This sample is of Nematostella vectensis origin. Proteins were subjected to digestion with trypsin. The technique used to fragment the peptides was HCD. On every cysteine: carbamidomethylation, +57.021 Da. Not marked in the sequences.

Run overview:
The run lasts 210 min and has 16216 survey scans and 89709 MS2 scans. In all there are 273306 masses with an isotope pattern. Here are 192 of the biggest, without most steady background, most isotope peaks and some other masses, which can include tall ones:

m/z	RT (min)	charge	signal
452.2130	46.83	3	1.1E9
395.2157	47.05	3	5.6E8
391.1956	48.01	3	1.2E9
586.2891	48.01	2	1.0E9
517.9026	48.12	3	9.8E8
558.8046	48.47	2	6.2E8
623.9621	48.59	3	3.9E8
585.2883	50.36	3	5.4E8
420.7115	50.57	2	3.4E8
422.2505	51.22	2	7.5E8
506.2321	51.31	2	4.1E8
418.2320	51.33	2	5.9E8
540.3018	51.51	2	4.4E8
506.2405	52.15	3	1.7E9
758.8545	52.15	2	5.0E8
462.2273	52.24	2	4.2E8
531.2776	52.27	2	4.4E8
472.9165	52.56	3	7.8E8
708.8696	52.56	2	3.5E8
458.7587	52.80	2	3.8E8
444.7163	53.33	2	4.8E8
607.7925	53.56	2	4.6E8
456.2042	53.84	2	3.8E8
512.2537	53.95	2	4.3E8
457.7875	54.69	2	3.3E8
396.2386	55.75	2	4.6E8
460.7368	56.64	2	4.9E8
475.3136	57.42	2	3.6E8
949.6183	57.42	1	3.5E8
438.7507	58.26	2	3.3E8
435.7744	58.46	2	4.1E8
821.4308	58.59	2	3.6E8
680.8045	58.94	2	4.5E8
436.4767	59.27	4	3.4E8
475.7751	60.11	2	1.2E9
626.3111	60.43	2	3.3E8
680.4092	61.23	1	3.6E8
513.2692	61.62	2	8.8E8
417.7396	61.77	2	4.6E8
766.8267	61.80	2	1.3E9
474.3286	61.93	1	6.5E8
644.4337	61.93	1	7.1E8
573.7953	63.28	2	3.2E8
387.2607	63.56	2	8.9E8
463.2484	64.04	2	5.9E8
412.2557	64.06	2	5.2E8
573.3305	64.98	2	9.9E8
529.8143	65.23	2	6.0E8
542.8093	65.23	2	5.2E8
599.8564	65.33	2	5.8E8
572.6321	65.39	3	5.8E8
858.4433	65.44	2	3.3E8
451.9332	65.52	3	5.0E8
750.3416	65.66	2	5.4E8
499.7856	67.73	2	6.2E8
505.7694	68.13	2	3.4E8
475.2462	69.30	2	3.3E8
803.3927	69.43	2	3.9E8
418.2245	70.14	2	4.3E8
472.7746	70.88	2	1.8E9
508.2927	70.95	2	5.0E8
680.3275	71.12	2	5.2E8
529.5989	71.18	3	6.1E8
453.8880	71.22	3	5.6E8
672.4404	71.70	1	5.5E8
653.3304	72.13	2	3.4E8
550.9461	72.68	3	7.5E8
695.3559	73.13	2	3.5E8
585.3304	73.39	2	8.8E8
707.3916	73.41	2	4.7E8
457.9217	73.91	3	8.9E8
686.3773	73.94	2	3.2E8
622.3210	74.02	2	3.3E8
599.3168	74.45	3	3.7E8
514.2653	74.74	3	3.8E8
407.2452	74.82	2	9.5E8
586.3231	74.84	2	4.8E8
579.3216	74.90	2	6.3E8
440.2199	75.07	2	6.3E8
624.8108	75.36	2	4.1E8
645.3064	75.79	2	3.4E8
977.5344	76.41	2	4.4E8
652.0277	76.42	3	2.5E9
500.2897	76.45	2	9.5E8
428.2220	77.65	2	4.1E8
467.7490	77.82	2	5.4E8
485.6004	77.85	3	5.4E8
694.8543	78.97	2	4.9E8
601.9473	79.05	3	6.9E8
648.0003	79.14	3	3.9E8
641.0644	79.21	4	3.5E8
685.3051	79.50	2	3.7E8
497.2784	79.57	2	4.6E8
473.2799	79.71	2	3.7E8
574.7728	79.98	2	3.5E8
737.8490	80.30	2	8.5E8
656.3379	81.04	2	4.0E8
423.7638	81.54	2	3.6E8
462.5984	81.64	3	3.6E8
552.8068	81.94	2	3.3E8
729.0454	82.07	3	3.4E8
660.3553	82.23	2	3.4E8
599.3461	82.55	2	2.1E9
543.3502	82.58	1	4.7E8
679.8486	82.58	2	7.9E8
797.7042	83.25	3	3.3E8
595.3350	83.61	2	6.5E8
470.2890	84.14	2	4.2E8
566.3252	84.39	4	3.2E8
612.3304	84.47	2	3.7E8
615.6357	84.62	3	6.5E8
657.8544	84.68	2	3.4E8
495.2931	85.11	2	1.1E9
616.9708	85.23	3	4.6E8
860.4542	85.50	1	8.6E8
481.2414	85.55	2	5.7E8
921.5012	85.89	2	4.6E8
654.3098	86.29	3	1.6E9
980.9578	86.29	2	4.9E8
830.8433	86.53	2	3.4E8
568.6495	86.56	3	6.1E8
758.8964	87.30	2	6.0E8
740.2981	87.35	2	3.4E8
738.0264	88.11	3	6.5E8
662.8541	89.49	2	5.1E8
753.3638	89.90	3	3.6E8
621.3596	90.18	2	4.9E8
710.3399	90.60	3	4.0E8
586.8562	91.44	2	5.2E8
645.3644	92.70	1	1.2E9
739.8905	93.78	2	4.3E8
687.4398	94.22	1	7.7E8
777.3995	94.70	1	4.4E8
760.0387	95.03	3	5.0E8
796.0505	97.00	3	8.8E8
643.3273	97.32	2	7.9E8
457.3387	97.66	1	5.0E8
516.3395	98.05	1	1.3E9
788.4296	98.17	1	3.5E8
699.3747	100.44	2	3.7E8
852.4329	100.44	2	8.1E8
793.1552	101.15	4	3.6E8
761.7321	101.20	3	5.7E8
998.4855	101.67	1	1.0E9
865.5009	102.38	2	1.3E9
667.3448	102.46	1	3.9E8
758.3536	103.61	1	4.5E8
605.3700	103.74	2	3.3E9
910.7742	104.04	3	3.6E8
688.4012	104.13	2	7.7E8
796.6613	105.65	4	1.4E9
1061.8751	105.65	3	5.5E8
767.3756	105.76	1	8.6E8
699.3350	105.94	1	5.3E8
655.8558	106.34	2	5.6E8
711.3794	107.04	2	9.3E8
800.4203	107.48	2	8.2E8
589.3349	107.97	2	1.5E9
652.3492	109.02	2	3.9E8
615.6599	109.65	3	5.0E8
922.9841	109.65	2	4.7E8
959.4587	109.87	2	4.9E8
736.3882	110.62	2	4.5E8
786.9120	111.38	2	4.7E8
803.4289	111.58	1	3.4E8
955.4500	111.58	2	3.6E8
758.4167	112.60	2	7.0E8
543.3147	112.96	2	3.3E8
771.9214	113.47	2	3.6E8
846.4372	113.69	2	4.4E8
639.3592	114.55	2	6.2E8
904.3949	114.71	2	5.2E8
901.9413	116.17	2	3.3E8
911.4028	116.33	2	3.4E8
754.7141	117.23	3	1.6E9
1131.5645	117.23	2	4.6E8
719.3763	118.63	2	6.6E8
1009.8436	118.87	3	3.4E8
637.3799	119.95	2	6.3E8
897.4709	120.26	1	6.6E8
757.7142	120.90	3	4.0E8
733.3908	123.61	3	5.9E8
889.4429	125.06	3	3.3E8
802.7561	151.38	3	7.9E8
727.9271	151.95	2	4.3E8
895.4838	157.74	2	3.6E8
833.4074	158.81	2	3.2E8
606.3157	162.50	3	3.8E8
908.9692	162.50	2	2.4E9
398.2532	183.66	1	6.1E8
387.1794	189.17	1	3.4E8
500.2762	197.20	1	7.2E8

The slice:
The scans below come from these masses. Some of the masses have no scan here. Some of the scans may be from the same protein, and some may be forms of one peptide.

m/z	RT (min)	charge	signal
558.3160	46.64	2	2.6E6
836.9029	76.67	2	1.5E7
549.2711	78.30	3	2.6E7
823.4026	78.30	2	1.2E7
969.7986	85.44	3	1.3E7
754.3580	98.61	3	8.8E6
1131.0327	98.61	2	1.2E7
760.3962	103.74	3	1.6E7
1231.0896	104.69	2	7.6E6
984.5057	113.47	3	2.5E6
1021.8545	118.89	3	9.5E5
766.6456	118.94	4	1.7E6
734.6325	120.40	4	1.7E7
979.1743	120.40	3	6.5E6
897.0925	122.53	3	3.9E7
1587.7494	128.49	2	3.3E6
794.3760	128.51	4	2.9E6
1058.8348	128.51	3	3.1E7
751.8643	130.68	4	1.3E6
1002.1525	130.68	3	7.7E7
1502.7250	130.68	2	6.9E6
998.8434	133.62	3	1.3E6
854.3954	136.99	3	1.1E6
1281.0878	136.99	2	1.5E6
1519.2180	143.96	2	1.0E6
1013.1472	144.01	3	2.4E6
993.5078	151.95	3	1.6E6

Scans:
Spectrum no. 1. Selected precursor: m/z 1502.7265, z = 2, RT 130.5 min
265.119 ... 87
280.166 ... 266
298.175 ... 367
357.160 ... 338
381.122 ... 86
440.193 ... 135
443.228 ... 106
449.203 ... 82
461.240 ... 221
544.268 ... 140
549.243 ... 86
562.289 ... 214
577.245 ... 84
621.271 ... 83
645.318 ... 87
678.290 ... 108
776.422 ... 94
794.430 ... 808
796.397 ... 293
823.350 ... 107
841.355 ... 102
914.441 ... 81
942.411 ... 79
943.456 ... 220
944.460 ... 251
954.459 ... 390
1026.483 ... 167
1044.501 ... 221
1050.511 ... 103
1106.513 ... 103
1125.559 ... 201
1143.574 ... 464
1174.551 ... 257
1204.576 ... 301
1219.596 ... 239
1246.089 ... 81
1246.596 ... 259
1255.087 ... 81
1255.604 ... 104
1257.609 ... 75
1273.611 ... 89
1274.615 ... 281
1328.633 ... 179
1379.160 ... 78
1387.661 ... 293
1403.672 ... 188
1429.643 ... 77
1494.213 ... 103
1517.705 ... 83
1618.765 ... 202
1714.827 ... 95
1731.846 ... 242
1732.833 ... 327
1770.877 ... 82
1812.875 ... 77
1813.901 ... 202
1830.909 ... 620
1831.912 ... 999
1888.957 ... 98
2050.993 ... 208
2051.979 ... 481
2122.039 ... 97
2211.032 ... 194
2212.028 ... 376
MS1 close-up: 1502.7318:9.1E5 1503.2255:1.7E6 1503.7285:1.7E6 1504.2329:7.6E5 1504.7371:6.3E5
Sequence: TKHENSVFTVMENTLVGYCPVTYTTL (prob. 99%)
Protein: Vitellogenin (NEMVEDRAFT_v1g205229, A7S177)
Annotation: [(265.119, "int TY"), (280.166, "int PVT-H2O"), (298.175, "int PVT"), (357.160, "int CPV"), (381.122, "int GYC"), (461.240, "int PVTY"), (562.289, "int PVTYT"), (776.422, "y7-H2O"), (794.430, "y7"), (796.397, "b7"), (943.456, "b8"), (944.460, "b17++"), (954.459, "y8"), (1026.483, "b9-H2O"), (1044.501, "b9"), (1125.559, "b10-H2O"), (1143.574, "b10"), (1174.551, "y10"), (1246.089, "b22-NH3++"), (1255.604, "y11-H2O"), (1257.609, "b11-NH3"), (1273.611, "y11"), (1274.615, "b11"), (1379.160, "y24-H2O++"), (1403.672, "b12"), (1494.213, "precursor-NH3++"), (1517.705, "b13"), (1618.765, "b14"), (1714.827, "b15-NH3"), (1731.846, "b15"), (1812.875, "b16-H2O"), (1813.901, "b16-NH3"), (1830.909, "b16"), (1831.912, "b16 iso1"), (2050.993, "b18"), (2051.979, "b18 iso1"), (2211.032, "b19"), (2212.028, "b19 iso1")]

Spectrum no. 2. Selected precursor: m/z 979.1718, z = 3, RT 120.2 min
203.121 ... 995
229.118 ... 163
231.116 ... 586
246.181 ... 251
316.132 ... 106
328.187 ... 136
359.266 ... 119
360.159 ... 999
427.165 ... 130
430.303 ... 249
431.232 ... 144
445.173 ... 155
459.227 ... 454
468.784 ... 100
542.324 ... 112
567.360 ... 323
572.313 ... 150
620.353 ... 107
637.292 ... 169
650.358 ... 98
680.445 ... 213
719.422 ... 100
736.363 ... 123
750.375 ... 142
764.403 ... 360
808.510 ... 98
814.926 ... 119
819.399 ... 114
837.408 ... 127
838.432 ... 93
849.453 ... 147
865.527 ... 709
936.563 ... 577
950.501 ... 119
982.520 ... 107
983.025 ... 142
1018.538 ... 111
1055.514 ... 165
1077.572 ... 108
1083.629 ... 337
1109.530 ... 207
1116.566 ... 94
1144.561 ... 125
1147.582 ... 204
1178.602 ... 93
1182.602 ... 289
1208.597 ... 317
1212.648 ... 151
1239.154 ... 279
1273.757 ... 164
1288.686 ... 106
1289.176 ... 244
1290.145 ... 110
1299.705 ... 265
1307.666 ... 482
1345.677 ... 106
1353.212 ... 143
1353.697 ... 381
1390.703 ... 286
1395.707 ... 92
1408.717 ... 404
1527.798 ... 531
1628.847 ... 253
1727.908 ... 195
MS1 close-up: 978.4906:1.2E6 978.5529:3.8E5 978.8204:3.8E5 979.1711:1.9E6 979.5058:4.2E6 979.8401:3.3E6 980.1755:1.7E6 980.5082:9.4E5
Sequence: MVEVLAEEAHVVTPMSEFAGQIHAIVK (prob. 99%)
Protein: Vitellogenin (NEMVEDRAFT_v1g205229, A7S177)
Annotation: [(203.121, "a2"), (229.118, "int VE"), (231.116, "b2"), (246.181, "y2"), (316.132, "int PMS"), (328.187, "int VEV"), (359.266, "y3"), (360.159, "b3"), (430.303, "y4"), (431.232, "a4"), (445.173, "int PMSE"), (459.227, "b4"), (468.784, "y9++"), (542.324, "y10++"), (567.360, "y5"), (572.313, "b5"), (650.358, "y12++"), (680.445, "y6"), (764.403, "y14++"), (808.510, "y7"), (814.926, "y15++"), (865.527, "y8"), (936.563, "y9"), (982.520, "y18++"), (983.025, "y18++ iso1"), (1083.629, "y10"), (1109.530, "b10"), (1182.602, "y22++"), (1208.597, "b11"), (1239.154, "y23++"), (1288.686, "y24++"), (1299.705, "y12"), (1307.666, "b12"), (1345.677, "b25++"), (1353.212, "y25++"), (1390.703, "b13-H2O"), (1408.717, "b13"), (1527.798, "y14"), (1628.847, "y15"), (1727.908, "y16")]

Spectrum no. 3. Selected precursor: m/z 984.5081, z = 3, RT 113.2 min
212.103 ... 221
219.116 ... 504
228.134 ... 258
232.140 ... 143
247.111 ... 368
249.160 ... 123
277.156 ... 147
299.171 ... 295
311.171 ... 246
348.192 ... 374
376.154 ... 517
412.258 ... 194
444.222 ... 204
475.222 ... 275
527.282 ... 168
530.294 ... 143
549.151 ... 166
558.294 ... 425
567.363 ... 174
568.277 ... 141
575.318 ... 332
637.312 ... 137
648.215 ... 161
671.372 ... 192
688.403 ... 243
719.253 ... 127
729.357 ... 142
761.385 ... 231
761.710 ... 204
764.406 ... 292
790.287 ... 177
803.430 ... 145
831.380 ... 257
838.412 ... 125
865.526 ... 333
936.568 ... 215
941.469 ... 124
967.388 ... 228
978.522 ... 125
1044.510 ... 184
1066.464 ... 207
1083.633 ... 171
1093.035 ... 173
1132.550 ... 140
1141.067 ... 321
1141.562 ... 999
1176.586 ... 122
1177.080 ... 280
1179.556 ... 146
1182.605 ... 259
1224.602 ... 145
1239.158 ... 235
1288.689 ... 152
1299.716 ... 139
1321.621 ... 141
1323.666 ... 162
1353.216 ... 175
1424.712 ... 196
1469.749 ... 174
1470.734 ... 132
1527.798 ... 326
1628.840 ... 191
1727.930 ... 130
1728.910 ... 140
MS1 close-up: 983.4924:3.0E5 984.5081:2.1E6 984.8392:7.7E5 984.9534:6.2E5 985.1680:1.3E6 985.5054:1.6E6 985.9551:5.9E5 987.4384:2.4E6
Compared with scan 2, the neutral mass is about 16.01 Da heavier. Shared peaks include scan 2's y14, y14++, y15, y16, y22++, y23++, y24++ and y25++. Moved by the same mass: scan 2's b11 to 1224.602, b12 to 1323.666, b13 to 1424.712.
Sequence: M[+15.9949]VEVLAEEAHVVTPMSEFAGQIHAIVK (prob. 99%)
Protein: Vitellogenin (NEMVEDRAFT_v1g205229, A7S177)
Annotation: [(219.116, "a2"), (247.111, "b2"), (299.171, "int GQI"), (376.154, "b3"), (475.222, "b4"), (567.363, "y5"), (761.385, "b14++"), (764.406, "y14++"), (865.526, "y8"), (936.568, "y9"), (1083.633, "y10"), (1182.605, "y22++"), (1224.602, "b11"), (1239.158, "y23++"), (1288.689, "y24++"), (1299.716, "y12"), (1323.666, "b12"), (1353.216, "y25++"), (1424.712, "b13"), (1527.798, "y14"), (1628.840, "y15"), (1727.930, "y16")]

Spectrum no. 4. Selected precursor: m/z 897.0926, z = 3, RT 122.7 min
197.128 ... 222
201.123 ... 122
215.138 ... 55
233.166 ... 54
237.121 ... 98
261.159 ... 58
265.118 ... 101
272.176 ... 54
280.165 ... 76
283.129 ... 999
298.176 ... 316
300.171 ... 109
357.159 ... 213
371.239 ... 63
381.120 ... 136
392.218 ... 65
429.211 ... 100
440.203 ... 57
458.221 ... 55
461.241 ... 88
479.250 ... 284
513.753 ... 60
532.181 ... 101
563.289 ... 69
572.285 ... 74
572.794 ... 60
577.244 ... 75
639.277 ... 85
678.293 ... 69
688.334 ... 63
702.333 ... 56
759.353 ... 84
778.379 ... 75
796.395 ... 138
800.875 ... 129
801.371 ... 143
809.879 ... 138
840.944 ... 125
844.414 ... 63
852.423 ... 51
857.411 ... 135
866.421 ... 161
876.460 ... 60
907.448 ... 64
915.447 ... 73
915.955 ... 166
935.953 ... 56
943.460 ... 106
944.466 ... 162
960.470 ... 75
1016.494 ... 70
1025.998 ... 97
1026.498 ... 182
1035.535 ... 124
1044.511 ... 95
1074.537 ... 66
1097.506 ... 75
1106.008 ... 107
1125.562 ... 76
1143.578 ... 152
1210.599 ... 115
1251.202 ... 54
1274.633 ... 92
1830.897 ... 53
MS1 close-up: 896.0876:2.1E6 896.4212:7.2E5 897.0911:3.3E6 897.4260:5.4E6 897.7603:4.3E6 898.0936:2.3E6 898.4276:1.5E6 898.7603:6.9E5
Against scan 1, this peptide measures about 315.18 Da lighter. Shared peaks include scan 1's b7, b8, b9, b10, b16 and b17++. Shifted by that mass: that scan's y7 to 479.250 (y4 here), y8 to 639.277 (y5 here).
Sequence: TKHENSVFTVMENTLVGYCPVTY (prob. 99%)
Protein: Vitellogenin (NEMVEDRAFT_v1g205229, A7S177)
Annotation: [(197.128, "int PV"), (201.123, "int TV"), (215.138, "int TL"), (265.118, "y2-H2O"), (280.165, "int PVT-H2O"), (283.129, "y2"), (298.176, "int PVT"), (357.159, "int CPV"), (381.120, "int GYC"), (458.221, "int ENTL"), (461.241, "y4-H2O"), (479.250, "y4"), (513.753, "b9-H2O++"), (563.289, "b10-H2O++"), (639.277, "y5"), (702.333, "b12++"), (759.353, "b13++"), (778.379, "b7-H2O"), (796.395, "b7"), (800.875, "b14-H2O++"), (801.371, "b14-NH3++"), (809.879, "b14++"), (857.411, "b15-H2O++"), (866.421, "b15++"), (907.448, "b16-NH3++"), (915.955, "b16++"), (935.953, "b17-NH3++"), (943.460, "b8"), (944.466, "b17++"), (1025.998, "b18++"), (1026.498, "b9-H2O"), (1044.511, "b9"), (1097.506, "b19-NH3++"), (1106.008, "b19++"), (1125.562, "b10-H2O"), (1143.578, "b10"), (1830.897, "b16")]

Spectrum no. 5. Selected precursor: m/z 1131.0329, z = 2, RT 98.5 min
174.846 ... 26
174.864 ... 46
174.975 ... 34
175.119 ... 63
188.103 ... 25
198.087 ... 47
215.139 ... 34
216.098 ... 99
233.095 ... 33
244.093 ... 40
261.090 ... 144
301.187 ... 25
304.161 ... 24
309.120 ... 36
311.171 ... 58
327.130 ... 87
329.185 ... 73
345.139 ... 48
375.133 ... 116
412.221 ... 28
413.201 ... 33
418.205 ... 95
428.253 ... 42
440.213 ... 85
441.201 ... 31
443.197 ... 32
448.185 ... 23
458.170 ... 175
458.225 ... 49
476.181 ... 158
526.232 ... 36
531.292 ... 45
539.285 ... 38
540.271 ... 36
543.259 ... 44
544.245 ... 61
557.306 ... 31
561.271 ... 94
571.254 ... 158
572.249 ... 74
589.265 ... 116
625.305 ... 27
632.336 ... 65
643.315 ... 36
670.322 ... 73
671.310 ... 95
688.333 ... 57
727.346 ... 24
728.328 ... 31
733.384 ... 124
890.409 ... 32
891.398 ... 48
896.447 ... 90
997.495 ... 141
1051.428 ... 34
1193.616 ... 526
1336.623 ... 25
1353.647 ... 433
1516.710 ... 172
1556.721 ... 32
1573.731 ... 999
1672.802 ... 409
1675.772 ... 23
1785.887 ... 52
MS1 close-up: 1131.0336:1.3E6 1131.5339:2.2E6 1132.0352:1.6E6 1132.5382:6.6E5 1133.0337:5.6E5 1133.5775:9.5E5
Sequence: MENTLVGYCPVTYTTLNER (prob. 99%)
Protein: Vitellogenin (NEMVEDRAFT_v1g205229, A7S177)
Annotation: [(175.119, "y1"), (188.103, "int NT-CO"), (198.087, "int NT-H2O"), (215.139, "int TL"), (216.098, "int NT"), (233.095, "a2"), (244.093, "int EN"), (261.090, "b2"), (304.161, "y2"), (311.171, "int NTL-H2O"), (327.130, "int ENT-H2O"), (329.185, "int NTL"), (345.139, "int ENT"), (375.133, "b3"), (418.205, "y3"), (428.253, "int NTLV"), (448.185, "a4"), (458.170, "b4-H2O"), (458.225, "int ENTL"), (476.181, "b4"), (531.292, "y4"), (540.271, "y9-NH3++"), (561.271, "a5"), (571.254, "b5-H2O"), (589.265, "b5"), (632.336, "y5"), (670.322, "b6-H2O"), (671.310, "b6-NH3"), (688.333, "b6"), (727.346, "b7-H2O"), (728.328, "b7-NH3"), (733.384, "y6"), (890.409, "b8-H2O"), (891.398, "b8-NH3"), (896.447, "y7"), (997.495, "y8"), (1051.428, "b9-NH3"), (1193.616, "y10"), (1336.623, "y11-NH3"), (1353.647, "y11"), (1516.710, "y12"), (1573.731, "y13"), (1672.802, "y14"), (1785.887, "y15")]

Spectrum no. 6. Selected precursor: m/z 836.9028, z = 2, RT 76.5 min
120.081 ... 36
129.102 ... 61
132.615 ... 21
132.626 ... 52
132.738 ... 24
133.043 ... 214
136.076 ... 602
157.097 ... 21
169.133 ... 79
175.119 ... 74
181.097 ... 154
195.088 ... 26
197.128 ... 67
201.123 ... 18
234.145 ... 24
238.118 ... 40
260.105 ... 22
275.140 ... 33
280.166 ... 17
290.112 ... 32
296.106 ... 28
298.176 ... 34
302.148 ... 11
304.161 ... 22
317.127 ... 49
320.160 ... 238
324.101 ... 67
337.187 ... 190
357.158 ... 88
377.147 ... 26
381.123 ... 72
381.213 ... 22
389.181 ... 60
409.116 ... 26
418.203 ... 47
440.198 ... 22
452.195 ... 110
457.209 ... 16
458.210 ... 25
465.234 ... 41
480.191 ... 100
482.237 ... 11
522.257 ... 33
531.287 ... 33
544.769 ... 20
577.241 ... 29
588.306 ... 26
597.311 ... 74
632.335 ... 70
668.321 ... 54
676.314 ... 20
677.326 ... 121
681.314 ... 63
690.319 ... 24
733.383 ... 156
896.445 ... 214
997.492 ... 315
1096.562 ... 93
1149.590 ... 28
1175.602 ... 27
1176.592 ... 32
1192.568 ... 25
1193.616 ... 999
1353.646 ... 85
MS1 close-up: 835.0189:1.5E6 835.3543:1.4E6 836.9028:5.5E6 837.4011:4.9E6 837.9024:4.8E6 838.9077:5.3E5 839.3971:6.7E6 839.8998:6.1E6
Relative to scan 5, the neutral mass is about 588.26 Da lighter. Shared peaks include scan 5's y3, y4, y5, y6, y7, y8, y10 and y11.
Sequence: VGYCPVTYTTLNER (prob. 99%)
Protein: Vitellogenin (NEMVEDRAFT_v1g205229, A7S177)
Annotation: [(129.102, "a2"), (133.043, "Imm-C(cam)"), (136.076, "Imm-Y"), (157.097, "b2"), (169.133, "int PV-CO"), (175.119, "y1"), (197.128, "int PV"), (201.123, "int VT"), (280.166, "int PVT-H2O"), (296.106, "int YC-CO"), (298.176, "int PVT"), (302.148, "b3-H2O"), (304.161, "y2"), (320.160, "b3"), (324.101, "int YC"), (357.158, "int CPV"), (381.123, "int GYC"), (418.203, "y3"), (452.195, "a4"), (465.234, "int VTYT"), (480.191, "b4"), (531.287, "y4"), (577.241, "b5"), (588.306, "y10-H2O++"), (597.311, "y10++"), (632.335, "y5"), (668.321, "y11-H2O++"), (676.314, "b6"), (677.326, "y11++"), (733.383, "y6"), (896.445, "y7"), (997.492, "y8"), (1096.562, "y9"), (1175.602, "y10-H2O"), (1176.592, "y10-NH3"), (1193.616, "y10"), (1353.646, "y11")]

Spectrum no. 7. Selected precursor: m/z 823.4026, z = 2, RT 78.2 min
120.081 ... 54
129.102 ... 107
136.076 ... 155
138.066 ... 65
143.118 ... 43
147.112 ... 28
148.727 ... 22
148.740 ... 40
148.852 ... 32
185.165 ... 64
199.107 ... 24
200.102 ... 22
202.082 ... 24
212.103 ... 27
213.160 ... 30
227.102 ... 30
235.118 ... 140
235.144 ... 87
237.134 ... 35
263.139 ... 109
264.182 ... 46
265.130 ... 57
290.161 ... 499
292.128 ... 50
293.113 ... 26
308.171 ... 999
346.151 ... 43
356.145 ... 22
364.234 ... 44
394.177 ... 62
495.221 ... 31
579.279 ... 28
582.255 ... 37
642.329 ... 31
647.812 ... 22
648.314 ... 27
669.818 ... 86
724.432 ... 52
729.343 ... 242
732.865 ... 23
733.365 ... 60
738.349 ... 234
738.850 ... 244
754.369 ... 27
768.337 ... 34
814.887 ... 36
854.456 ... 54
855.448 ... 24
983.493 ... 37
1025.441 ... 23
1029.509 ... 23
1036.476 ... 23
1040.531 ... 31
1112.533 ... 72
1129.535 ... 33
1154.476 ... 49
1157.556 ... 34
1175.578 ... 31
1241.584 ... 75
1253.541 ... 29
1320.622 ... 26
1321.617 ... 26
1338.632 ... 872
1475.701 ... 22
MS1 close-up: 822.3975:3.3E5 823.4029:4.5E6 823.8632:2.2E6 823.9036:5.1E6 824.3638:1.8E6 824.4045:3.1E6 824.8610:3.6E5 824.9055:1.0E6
Sequence: AVHPEEELRGFAQY (prob. 99%)
Protein: Vitellogenin (NEMVEDRAFT_v1g205229, A7S177)
Annotation: [(120.081, "Imm-F"), (136.076, "Imm-Y"), (143.118, "a2"), (199.107, "int PE-CO"), (200.102, "int AQ"), (227.102, "int PE"), (235.118, "int HP"), (237.134, "int VH"), (290.161, "b3-H2O"), (292.128, "y2-H2O"), (293.113, "y2-NH3"), (308.171, "b3"), (356.145, "int PEE"), (669.818, "y11++"), (729.343, "y12-H2O++"), (732.865, "b13++"), (738.349, "y12++"), (738.850, "y12++ iso1"), (754.369, "int PEEELR"), (814.887, "precursor-NH3++"), (854.456, "y7"), (983.493, "y8"), (1112.533, "y9"), (1241.584, "y10"), (1320.622, "y11-H2O"), (1321.617, "y11-NH3"), (1338.632, "y11"), (1475.701, "y12")]

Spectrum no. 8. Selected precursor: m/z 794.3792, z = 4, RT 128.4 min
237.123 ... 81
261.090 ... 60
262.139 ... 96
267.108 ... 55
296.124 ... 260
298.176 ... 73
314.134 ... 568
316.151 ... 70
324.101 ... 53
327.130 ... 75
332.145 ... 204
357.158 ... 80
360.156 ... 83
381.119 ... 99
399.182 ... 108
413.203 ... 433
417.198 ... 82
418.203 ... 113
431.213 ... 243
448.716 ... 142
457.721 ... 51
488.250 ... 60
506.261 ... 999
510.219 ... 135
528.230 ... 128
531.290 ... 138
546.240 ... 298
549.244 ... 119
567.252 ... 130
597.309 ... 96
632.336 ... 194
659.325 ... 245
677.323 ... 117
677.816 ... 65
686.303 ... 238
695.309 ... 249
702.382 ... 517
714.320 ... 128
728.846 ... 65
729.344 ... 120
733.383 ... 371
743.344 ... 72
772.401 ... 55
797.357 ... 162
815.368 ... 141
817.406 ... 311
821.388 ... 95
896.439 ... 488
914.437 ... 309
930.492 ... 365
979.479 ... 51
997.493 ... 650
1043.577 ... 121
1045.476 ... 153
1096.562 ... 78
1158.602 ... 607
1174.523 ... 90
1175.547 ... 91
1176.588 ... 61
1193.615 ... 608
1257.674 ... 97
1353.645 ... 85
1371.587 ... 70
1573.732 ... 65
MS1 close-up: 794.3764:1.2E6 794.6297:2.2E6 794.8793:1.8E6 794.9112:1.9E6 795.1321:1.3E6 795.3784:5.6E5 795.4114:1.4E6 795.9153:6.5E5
Compared with scan 5, this peptide measures about 913.44 Da heavier. Shared peaks include scan 5's y4, y5, y6, y7, y8, y10, y11 and y13. Moved by the same mass: that scan's b2 to 1174.523 (b10 here).
Sequence: HENSVFTVMENTLVGYCPVTYTTLNER (prob. 99%)
Protein: Vitellogenin (NEMVEDRAFT_v1g205229, A7S177)
Annotation: [(261.090, "int ME"), (267.108, "b2"), (298.176, "int PVT"), (324.101, "int YC"), (357.158, "int CPV"), (360.156, "int VME"), (381.119, "int GYC"), (399.182, "b7-H2O++"), (418.203, "y3"), (448.716, "b8-H2O++"), (457.721, "b8++"), (531.290, "y4"), (549.244, "b5-H2O"), (567.252, "b5"), (597.309, "y10++"), (632.336, "y5"), (677.323, "y11++"), (686.303, "b12-H2O++"), (695.309, "b12++"), (714.320, "b6"), (733.383, "y6"), (743.344, "b13-NH3++"), (797.357, "b7-H2O"), (815.368, "b7"), (821.388, "b15-NH3++"), (896.439, "y7"), (914.437, "b8"), (979.479, "y8-H2O"), (997.493, "y8"), (1045.476, "b9"), (1096.562, "y9"), (1174.523, "b10"), (1176.588, "y10-NH3"), (1193.615, "y10"), (1353.645, "y11"), (1371.587, "b12-H2O"), (1573.732, "y13")]

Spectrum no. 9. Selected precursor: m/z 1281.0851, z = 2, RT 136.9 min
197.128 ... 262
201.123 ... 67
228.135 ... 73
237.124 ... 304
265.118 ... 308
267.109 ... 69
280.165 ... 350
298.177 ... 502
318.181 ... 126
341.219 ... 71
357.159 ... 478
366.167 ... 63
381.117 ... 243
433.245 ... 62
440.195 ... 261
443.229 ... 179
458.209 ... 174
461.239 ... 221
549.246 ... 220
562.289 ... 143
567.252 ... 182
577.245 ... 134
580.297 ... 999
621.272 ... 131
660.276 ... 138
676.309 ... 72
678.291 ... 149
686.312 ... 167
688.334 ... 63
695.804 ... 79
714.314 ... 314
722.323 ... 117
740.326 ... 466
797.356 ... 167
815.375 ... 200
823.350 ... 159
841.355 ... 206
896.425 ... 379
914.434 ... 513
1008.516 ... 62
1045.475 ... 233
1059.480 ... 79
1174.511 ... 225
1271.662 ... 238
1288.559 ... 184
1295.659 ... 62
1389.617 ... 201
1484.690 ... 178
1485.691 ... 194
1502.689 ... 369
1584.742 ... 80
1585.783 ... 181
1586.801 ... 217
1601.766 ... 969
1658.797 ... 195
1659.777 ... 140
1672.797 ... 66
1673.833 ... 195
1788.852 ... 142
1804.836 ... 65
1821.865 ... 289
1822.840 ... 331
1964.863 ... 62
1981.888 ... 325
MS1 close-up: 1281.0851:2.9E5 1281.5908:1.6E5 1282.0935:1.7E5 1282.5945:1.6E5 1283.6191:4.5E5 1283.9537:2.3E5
Against scan 8, the neutral mass is about 613.33 Da lighter. Shared peaks include scan 8's b2, b5, b6, b7, b8, b9 and b10. Shifted by that mass: scan 8's y10 to 580.297 (y5 here), y11 to 740.326 (y6 here).
Sequence: HENSVFTVMENTLVGYCPVTYT (prob. 99%)
Protein: Vitellogenin (NEMVEDRAFT_v1g205229, A7S177)
Annotation: [(197.128, "int PV"), (201.123, "int TV"), (265.118, "y2-H2O"), (267.109, "b2"), (280.165, "int PVT-H2O"), (298.177, "int PVT"), (357.159, "int CPV"), (366.167, "y3-H2O"), (433.245, "int LVGY"), (458.209, "int CPVT"), (461.239, "int PVTY"), (549.246, "b5-H2O"), (562.289, "y5-H2O"), (567.252, "b5"), (580.297, "y5"), (686.312, "b12-H2O++"), (714.314, "b6"), (722.323, "y6-H2O"), (740.326, "y6"), (797.356, "b7-H2O"), (815.375, "b7"), (896.425, "b8-H2O"), (914.434, "b8"), (1045.475, "b9"), (1059.480, "y9"), (1174.511, "b10"), (1288.559, "b11"), (1389.617, "b12"), (1484.690, "b13-H2O"), (1485.691, "b13-NH3"), (1502.689, "b13"), (1584.742, "b14-NH3"), (1601.766, "b14"), (1658.797, "b15"), (1804.836, "b16-NH3"), (1821.865, "b16"), (1964.863, "b17-NH3"), (1981.888, "b17")]

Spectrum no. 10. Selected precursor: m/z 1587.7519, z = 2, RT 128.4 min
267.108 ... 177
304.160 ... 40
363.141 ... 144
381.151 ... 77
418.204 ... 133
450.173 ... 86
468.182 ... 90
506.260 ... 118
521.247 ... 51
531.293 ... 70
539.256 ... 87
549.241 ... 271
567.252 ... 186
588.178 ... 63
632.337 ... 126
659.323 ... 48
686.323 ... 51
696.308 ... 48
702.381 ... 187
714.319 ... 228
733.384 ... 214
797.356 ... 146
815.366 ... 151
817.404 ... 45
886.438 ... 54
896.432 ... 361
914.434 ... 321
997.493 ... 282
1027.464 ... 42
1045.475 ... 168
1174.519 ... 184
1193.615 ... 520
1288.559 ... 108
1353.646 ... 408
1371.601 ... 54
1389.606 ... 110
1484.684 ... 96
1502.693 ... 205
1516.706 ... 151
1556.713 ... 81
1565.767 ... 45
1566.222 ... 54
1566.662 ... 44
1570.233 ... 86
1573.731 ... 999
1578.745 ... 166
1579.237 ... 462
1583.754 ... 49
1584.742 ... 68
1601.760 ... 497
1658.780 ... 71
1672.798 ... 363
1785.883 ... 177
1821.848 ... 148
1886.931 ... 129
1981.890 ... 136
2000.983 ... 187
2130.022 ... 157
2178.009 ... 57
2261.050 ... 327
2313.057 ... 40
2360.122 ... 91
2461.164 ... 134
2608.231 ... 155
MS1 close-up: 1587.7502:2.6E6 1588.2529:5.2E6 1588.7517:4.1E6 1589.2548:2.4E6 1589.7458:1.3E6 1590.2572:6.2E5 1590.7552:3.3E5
The same neutral mass as scan 8, in a different charge state and at about the same time. Recurring here: scan 8's y3, y4, y5, y6, y8, y10, y11 and y13.
Sequence: HENSVFTVMENTLVGYCPVTYTTLNER (prob. 98%)
Protein: Vitellogenin (NEMVEDRAFT_v1g205229, A7S177)
Annotation: [(267.108, "b2"), (304.160, "y2"), (363.141, "b3-H2O"), (381.151, "b3"), (418.204, "y3"), (450.173, "b4-H2O"), (468.182, "b4"), (531.293, "y4"), (539.256, "a5"), (549.241, "b5-H2O"), (567.252, "b5"), (632.337, "y5"), (686.323, "a6"), (696.308, "b6-H2O"), (714.319, "b6"), (733.384, "y6"), (797.356, "b7-H2O"), (815.366, "b7"), (886.438, "a8"), (914.434, "b8"), (997.493, "y8"), (1027.464, "b9-H2O"), (1045.475, "b9"), (1174.519, "b10"), (1193.615, "y10"), (1288.559, "b11"), (1353.646, "y11"), (1371.601, "b12-H2O"), (1389.606, "b12"), (1484.684, "b13-H2O"), (1502.693, "b13"), (1516.706, "y12"), (1556.713, "y13-NH3"), (1573.731, "y13"), (1578.745, "precursor-H2O++"), (1579.237, "precursor-NH3++"), (1583.754, "b14-H2O"), (1584.742, "b14-NH3"), (1601.760, "b14"), (1658.780, "b15"), (1672.798, "y14"), (1785.883, "y15"), (1821.848, "b16"), (1886.931, "y16"), (1981.890, "b17"), (2000.983, "y17"), (2130.022, "y18"), (2178.009, "b19"), (2261.050, "y19"), (2360.122, "y20"), (2461.164, "y21"), (2608.231, "y22")]

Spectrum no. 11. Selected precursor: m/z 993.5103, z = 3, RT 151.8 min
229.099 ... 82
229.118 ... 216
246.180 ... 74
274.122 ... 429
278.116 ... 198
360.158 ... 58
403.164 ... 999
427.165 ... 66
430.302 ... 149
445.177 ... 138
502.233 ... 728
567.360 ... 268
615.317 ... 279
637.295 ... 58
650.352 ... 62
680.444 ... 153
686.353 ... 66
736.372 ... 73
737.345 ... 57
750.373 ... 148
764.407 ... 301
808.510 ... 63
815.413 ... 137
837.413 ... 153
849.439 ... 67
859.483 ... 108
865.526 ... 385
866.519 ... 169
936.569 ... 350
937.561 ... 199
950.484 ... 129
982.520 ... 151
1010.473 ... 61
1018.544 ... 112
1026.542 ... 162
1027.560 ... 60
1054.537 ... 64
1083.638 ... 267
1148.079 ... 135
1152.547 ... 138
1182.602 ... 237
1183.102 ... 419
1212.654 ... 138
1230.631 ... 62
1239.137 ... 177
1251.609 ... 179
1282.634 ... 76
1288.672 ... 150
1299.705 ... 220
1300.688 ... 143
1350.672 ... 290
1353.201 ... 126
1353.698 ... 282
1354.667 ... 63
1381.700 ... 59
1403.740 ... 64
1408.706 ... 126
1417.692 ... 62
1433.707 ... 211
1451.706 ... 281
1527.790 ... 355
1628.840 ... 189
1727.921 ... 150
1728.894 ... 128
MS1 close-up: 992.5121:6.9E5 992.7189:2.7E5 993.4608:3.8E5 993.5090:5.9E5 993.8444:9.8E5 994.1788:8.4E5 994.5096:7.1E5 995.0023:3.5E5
Against scan 2, this peptide measures about 43.02 Da heavier. Recurring here: that scan's y14++, y15, y16, y18++, y22++, y23++, y24++ and y25++. Shifted by that mass: that scan's b3 to 403.164, b4 to 502.233, b5 to 615.317, b10 to 1152.547, b11 to 1251.609.
Sequence: [+43.0058]-MVEVLAEEAHVVTPMSEFAGQIHAIVK (prob. 80%)
Protein: Vitellogenin (NEMVEDRAFT_v1g205229, A7S177), if the peptide is right
Annotation: [(229.099, "int PM"), (229.118, "int VE"), (246.180, "y2"), (274.122, "b2"), (403.164, "b3"), (430.302, "y4"), (445.177, "int PMSE"), (502.233, "b4"), (567.360, "y5"), (615.317, "b5"), (650.352, "y12++"), (680.444, "y6"), (686.353, "b6"), (764.407, "y14++"), (808.510, "y7"), (865.526, "y8"), (936.569, "y9"), (982.520, "y18++"), (1083.638, "y10"), (1152.547, "b10"), (1182.602, "y22++"), (1183.102, "y22++ iso1"), (1212.654, "y11"), (1230.631, "y23-NH3++"), (1239.137, "y23++"), (1251.609, "b11"), (1288.672, "y24++"), (1299.705, "y12"), (1350.672, "b12"), (1353.201, "y25++"), (1353.698, "y25++ iso1"), (1433.707, "b13-H2O"), (1451.706, "b13"), (1527.790, "y14"), (1628.840, "y15"), (1727.921, "y16")]

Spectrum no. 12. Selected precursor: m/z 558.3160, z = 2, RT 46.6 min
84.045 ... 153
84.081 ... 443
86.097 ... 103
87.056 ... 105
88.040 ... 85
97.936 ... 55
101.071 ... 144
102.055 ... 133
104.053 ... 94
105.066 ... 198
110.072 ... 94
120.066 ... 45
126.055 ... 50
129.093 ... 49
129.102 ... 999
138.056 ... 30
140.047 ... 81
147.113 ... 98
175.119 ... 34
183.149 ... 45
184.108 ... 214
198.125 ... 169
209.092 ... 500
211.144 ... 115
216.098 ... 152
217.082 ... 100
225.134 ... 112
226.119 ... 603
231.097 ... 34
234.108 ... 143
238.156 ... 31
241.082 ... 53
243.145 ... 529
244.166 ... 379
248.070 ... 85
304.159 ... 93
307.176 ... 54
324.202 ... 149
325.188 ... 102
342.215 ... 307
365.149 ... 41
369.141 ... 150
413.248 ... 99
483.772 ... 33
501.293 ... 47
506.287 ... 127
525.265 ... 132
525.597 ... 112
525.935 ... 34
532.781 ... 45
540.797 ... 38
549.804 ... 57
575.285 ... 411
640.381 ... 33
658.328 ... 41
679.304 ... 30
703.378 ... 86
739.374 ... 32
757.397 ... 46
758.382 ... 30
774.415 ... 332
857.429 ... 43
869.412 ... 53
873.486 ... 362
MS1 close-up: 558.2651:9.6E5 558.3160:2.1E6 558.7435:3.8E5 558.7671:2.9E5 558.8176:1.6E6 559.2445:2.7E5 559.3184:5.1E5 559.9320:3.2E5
Sequence: NKVAKPLMNT (prob. 99%)
Protein: Vitellogenin (NEMVEDRAFT_v1g205229, A7S177)
Annotation: [(84.081, "Imm-K-NH3"), (86.097, "Imm-L/I"), (87.056, "a1"), (102.055, "y1-H2O"), (104.053, "Imm-M"), (120.066, "y1"), (183.149, "int PL-CO"), (211.144, "int PL"), (216.098, "y2-H2O"), (217.082, "y2-NH3"), (225.134, "b2-H2O"), (226.119, "b2-NH3"), (234.108, "y2"), (243.145, "b2"), (324.202, "b3-H2O"), (325.188, "b3-NH3"), (342.215, "b3"), (365.149, "y3"), (413.248, "b4"), (501.293, "y9++"), (549.804, "precursor-NH3++"), (575.285, "y5"), (703.378, "y6"), (757.397, "y7-NH3"), (774.415, "y7"), (873.486, "y8")]

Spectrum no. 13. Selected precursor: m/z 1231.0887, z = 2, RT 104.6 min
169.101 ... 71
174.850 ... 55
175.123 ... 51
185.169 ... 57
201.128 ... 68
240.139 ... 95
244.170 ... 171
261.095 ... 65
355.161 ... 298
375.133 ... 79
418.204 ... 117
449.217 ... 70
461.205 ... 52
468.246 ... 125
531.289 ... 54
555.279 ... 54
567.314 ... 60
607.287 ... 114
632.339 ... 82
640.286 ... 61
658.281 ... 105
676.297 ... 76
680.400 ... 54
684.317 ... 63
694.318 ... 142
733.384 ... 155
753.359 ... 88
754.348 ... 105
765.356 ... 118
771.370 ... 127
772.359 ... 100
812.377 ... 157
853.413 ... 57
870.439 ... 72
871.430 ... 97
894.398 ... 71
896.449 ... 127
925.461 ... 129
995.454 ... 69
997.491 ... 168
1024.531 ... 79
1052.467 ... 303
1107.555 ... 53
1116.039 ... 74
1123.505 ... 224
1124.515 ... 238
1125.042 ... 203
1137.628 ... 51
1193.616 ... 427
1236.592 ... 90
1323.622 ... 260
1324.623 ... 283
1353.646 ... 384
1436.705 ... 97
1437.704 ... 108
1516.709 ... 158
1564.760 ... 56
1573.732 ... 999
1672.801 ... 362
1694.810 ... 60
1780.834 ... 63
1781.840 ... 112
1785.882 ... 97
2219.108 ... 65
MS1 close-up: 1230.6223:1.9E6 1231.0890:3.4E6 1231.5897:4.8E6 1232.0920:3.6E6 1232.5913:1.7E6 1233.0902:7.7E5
Relative to scan 5, this peptide measures about 200.11 Da heavier. Recurring here: scan 5's y7, y8, y10, y11, y12, y13, y14 and y15. Moved by the same mass: scan 5's b2 to 461.205 (b4 here), b4 to 676.297 (b6 here).
Sequence: TVMENTLVGYCPVTYTTLNER (prob. 99%)
Protein: Vitellogenin (NEMVEDRAFT_v1g205229, A7S177)
Annotation: [(375.133, "int MEN"), (418.204, "y3"), (461.205, "b4"), (531.289, "y4"), (632.339, "y5"), (658.281, "b6-H2O"), (676.297, "b6"), (733.384, "y6"), (771.370, "b7-H2O"), (772.359, "b7-NH3"), (870.439, "b8-H2O"), (871.430, "b8-NH3"), (896.449, "y7"), (997.491, "y8"), (1193.616, "y10"), (1353.646, "y11"), (1516.709, "y12"), (1573.732, "y13"), (1672.801, "y14"), (1785.882, "y15")]

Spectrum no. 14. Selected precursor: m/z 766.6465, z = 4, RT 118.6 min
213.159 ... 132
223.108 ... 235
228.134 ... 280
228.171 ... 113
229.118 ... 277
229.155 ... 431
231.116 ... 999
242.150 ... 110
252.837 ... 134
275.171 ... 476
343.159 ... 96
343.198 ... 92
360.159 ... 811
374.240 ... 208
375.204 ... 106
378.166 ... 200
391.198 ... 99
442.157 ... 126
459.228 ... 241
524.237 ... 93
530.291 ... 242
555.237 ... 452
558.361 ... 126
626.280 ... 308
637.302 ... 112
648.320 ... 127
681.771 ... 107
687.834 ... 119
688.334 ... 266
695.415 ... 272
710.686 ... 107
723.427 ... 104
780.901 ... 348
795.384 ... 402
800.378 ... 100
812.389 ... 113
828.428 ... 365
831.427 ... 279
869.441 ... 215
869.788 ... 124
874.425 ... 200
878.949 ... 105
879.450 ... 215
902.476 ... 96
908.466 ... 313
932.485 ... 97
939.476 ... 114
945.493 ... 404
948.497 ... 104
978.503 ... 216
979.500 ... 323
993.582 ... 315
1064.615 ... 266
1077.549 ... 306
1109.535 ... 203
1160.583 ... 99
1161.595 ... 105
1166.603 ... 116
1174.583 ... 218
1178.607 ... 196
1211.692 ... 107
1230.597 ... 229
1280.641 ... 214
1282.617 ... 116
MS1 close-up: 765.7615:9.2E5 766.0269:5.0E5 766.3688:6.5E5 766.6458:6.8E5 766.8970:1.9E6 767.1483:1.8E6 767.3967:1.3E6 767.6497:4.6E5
Relative to scan 2, this peptide measures about 128.06 Da heavier. Shared peaks include scan 2's b2, b3, b4 and b10. Moved by the same mass: scan 2's y2 to 374.240 (y3 here), y4 to 558.361 (y5 here), y5 to 695.415 (y6 here), y8 to 993.582 (y9 here), y9 to 1064.615 (y10 here).
Sequence: MVEVLAEEAHVVTPMSEFAGQIHAIVKQ (prob. 99%)
Protein: Vitellogenin (NEMVEDRAFT_v1g205229, A7S177)
Annotation: [(231.116, "b2"), (275.171, "y2"), (360.159, "b3"), (374.240, "y3"), (459.228, "b4"), (558.361, "y5"), (695.415, "y6"), (828.428, "y15++"), (831.427, "y23+++"), (878.949, "y16++"), (879.450, "y16++ iso1"), (993.582, "y9"), (1064.615, "y10"), (1109.535, "b10"), (1211.692, "y11")]

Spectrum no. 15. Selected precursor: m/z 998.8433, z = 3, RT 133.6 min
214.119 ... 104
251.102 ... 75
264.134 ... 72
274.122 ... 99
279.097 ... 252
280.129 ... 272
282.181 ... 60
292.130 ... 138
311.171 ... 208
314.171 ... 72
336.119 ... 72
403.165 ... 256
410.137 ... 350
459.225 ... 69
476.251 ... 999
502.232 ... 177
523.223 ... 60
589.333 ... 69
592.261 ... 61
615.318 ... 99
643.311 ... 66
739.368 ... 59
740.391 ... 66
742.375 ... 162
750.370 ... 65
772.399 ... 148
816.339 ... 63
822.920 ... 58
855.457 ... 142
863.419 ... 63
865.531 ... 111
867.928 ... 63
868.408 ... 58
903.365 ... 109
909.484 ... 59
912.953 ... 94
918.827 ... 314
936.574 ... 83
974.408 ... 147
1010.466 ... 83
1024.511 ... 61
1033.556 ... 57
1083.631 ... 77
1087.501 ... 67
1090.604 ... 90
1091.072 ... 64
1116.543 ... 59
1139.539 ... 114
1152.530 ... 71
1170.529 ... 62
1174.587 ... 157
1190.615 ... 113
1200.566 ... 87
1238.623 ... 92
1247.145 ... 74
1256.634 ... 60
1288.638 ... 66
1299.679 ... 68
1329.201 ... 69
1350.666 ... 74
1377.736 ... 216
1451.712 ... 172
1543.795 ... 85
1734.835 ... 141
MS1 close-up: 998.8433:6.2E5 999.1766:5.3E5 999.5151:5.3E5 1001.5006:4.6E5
Sequence: [+43.0058]-MVEVLAEEAHVVTPM[+15.9949]SEFAGQIHAIVK (prob. 35%)
Protein: Vitellogenin (NEMVEDRAFT_v1g205229, A7S177), if the peptide is right
Annotation: [(274.122, "b2"), (314.171, "int LAE"), (403.165, "b3"), (502.232, "b4"), (615.318, "b5"), (772.399, "y14++"), (822.920, "y15++"), (865.531, "y8"), (936.574, "y9"), (1083.631, "y10"), (1152.530, "b10"), (1190.615, "y22++"), (1238.623, "y23-NH3++"), (1247.145, "y23++"), (1350.666, "b12"), (1451.712, "b13"), (1543.795, "y14")]

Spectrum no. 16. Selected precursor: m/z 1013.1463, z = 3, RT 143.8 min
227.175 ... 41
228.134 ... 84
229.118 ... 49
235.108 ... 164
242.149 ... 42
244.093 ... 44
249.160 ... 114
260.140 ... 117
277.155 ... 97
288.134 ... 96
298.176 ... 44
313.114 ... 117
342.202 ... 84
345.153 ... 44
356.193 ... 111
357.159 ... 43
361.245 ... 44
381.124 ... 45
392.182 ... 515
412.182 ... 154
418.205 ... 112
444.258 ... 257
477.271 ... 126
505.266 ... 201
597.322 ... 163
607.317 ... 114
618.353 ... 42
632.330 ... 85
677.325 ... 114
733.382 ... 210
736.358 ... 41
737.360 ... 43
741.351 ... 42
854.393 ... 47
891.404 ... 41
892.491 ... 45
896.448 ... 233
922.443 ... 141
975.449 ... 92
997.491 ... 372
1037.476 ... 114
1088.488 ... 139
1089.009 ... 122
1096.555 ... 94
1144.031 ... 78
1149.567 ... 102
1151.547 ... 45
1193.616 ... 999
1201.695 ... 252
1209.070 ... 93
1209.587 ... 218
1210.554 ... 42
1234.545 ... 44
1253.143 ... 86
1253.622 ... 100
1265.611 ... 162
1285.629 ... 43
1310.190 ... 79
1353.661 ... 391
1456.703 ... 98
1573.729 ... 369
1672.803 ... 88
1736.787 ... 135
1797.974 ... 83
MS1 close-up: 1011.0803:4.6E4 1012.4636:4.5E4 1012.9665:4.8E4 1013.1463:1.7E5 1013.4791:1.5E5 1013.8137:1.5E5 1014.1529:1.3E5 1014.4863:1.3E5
Compared with scan 8, this peptide measures about 137.07 Da lighter. Recurring here: that scan's y6, y7, y8, y9, y10, y11, y11++ and y13. Shifted by that mass: scan 8's b10 to 1037.476 (b9 here).
Sequence: ENSVFTVMENTLVGYCPVTYTTLNER (prob. 90%)
Protein: Vitellogenin (NEMVEDRAFT_v1g205229, A7S177)
Annotation: [(228.134, "int LN"), (244.093, "b2"), (298.176, "int PVT"), (313.114, "b3-H2O"), (357.159, "int CPV"), (381.124, "int GYC"), (412.182, "b4-H2O"), (418.205, "y3"), (632.330, "y5"), (677.325, "y11++"), (733.382, "y6"), (891.404, "b8-NH3"), (896.448, "y7"), (997.491, "y8"), (1037.476, "b9"), (1096.555, "y9"), (1193.616, "y10"), (1234.545, "b11-H2O"), (1353.661, "y11"), (1573.729, "y13"), (1672.803, "y14")]

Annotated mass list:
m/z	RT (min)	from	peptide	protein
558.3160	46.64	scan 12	NKVAKPLMNT	Vitellogenin (A7S177)
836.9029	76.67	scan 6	VGYCPVTYTTLNER	Vitellogenin (A7S177)
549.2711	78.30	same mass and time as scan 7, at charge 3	AVHPEEELRGFAQY	Vitellogenin (A7S177)
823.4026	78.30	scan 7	AVHPEEELRGFAQY	Vitellogenin (A7S177)
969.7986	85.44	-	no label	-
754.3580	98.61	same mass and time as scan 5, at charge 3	MENTLVGYCPVTYTTLNER	Vitellogenin (A7S177)
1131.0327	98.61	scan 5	MENTLVGYCPVTYTTLNER	Vitellogenin (A7S177)
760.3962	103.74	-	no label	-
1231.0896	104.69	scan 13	TVMENTLVGYCPVTYTTLNER	Vitellogenin (A7S177)
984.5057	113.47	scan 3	M[+15.9949]VEVLAEEAHVVTPMSEFAGQIHAIVK	Vitellogenin (A7S177)
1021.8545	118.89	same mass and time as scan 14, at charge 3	MVEVLAEEAHVVTPMSEFAGQIHAIVKQ	Vitellogenin (A7S177)
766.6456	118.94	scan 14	MVEVLAEEAHVVTPMSEFAGQIHAIVKQ	Vitellogenin (A7S177)
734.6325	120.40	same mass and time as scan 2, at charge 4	MVEVLAEEAHVVTPMSEFAGQIHAIVK	Vitellogenin (A7S177)
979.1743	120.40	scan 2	MVEVLAEEAHVVTPMSEFAGQIHAIVK	Vitellogenin (A7S177)
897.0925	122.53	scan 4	TKHENSVFTVMENTLVGYCPVTY	Vitellogenin (A7S177)
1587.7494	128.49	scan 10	HENSVFTVMENTLVGYCPVTYTTLNER	Vitellogenin (A7S177)
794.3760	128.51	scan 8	HENSVFTVMENTLVGYCPVTYTTLNER	Vitellogenin (A7S177)
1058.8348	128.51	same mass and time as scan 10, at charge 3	HENSVFTVMENTLVGYCPVTYTTLNER	Vitellogenin (A7S177)
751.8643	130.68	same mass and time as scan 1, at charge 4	TKHENSVFTVMENTLVGYCPVTYTTL	Vitellogenin (A7S177)
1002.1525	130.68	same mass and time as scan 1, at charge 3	TKHENSVFTVMENTLVGYCPVTYTTL	Vitellogenin (A7S177)
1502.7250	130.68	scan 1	TKHENSVFTVMENTLVGYCPVTYTTL	Vitellogenin (A7S177)
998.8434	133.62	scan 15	[+43.0058]-MVEVLAEEAHVVTPM[+15.9949]SEFAGQIHAIVK (only a guess)	Vitellogenin (A7S177), if the peptide is right
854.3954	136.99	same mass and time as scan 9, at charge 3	HENSVFTVMENTLVGYCPVTYT	Vitellogenin (A7S177)
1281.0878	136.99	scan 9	HENSVFTVMENTLVGYCPVTYT	Vitellogenin (A7S177)
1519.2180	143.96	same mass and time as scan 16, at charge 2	ENSVFTVMENTLVGYCPVTYTTLNER	Vitellogenin (A7S177)
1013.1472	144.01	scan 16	ENSVFTVMENTLVGYCPVTYTTLNER	Vitellogenin (A7S177)
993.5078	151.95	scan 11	[+43.0058]-MVEVLAEEAHVVTPMSEFAGQIHAIVK (uncertain)	Vitellogenin (A7S177), if the peptide is right

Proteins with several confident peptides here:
- Scans 1, 2, 3, 4, 5, 6, 7, 8, 9, 10, 12, 13, 14 and 16: 12 peptides of Vitellogenin (NEMVEDRAFT_v1g205229, A7S177). These scans cover residues 217-245, 308-335, 344-353 and 362-375 of its 1488 residues. Scans 11 and 15 may belong here too.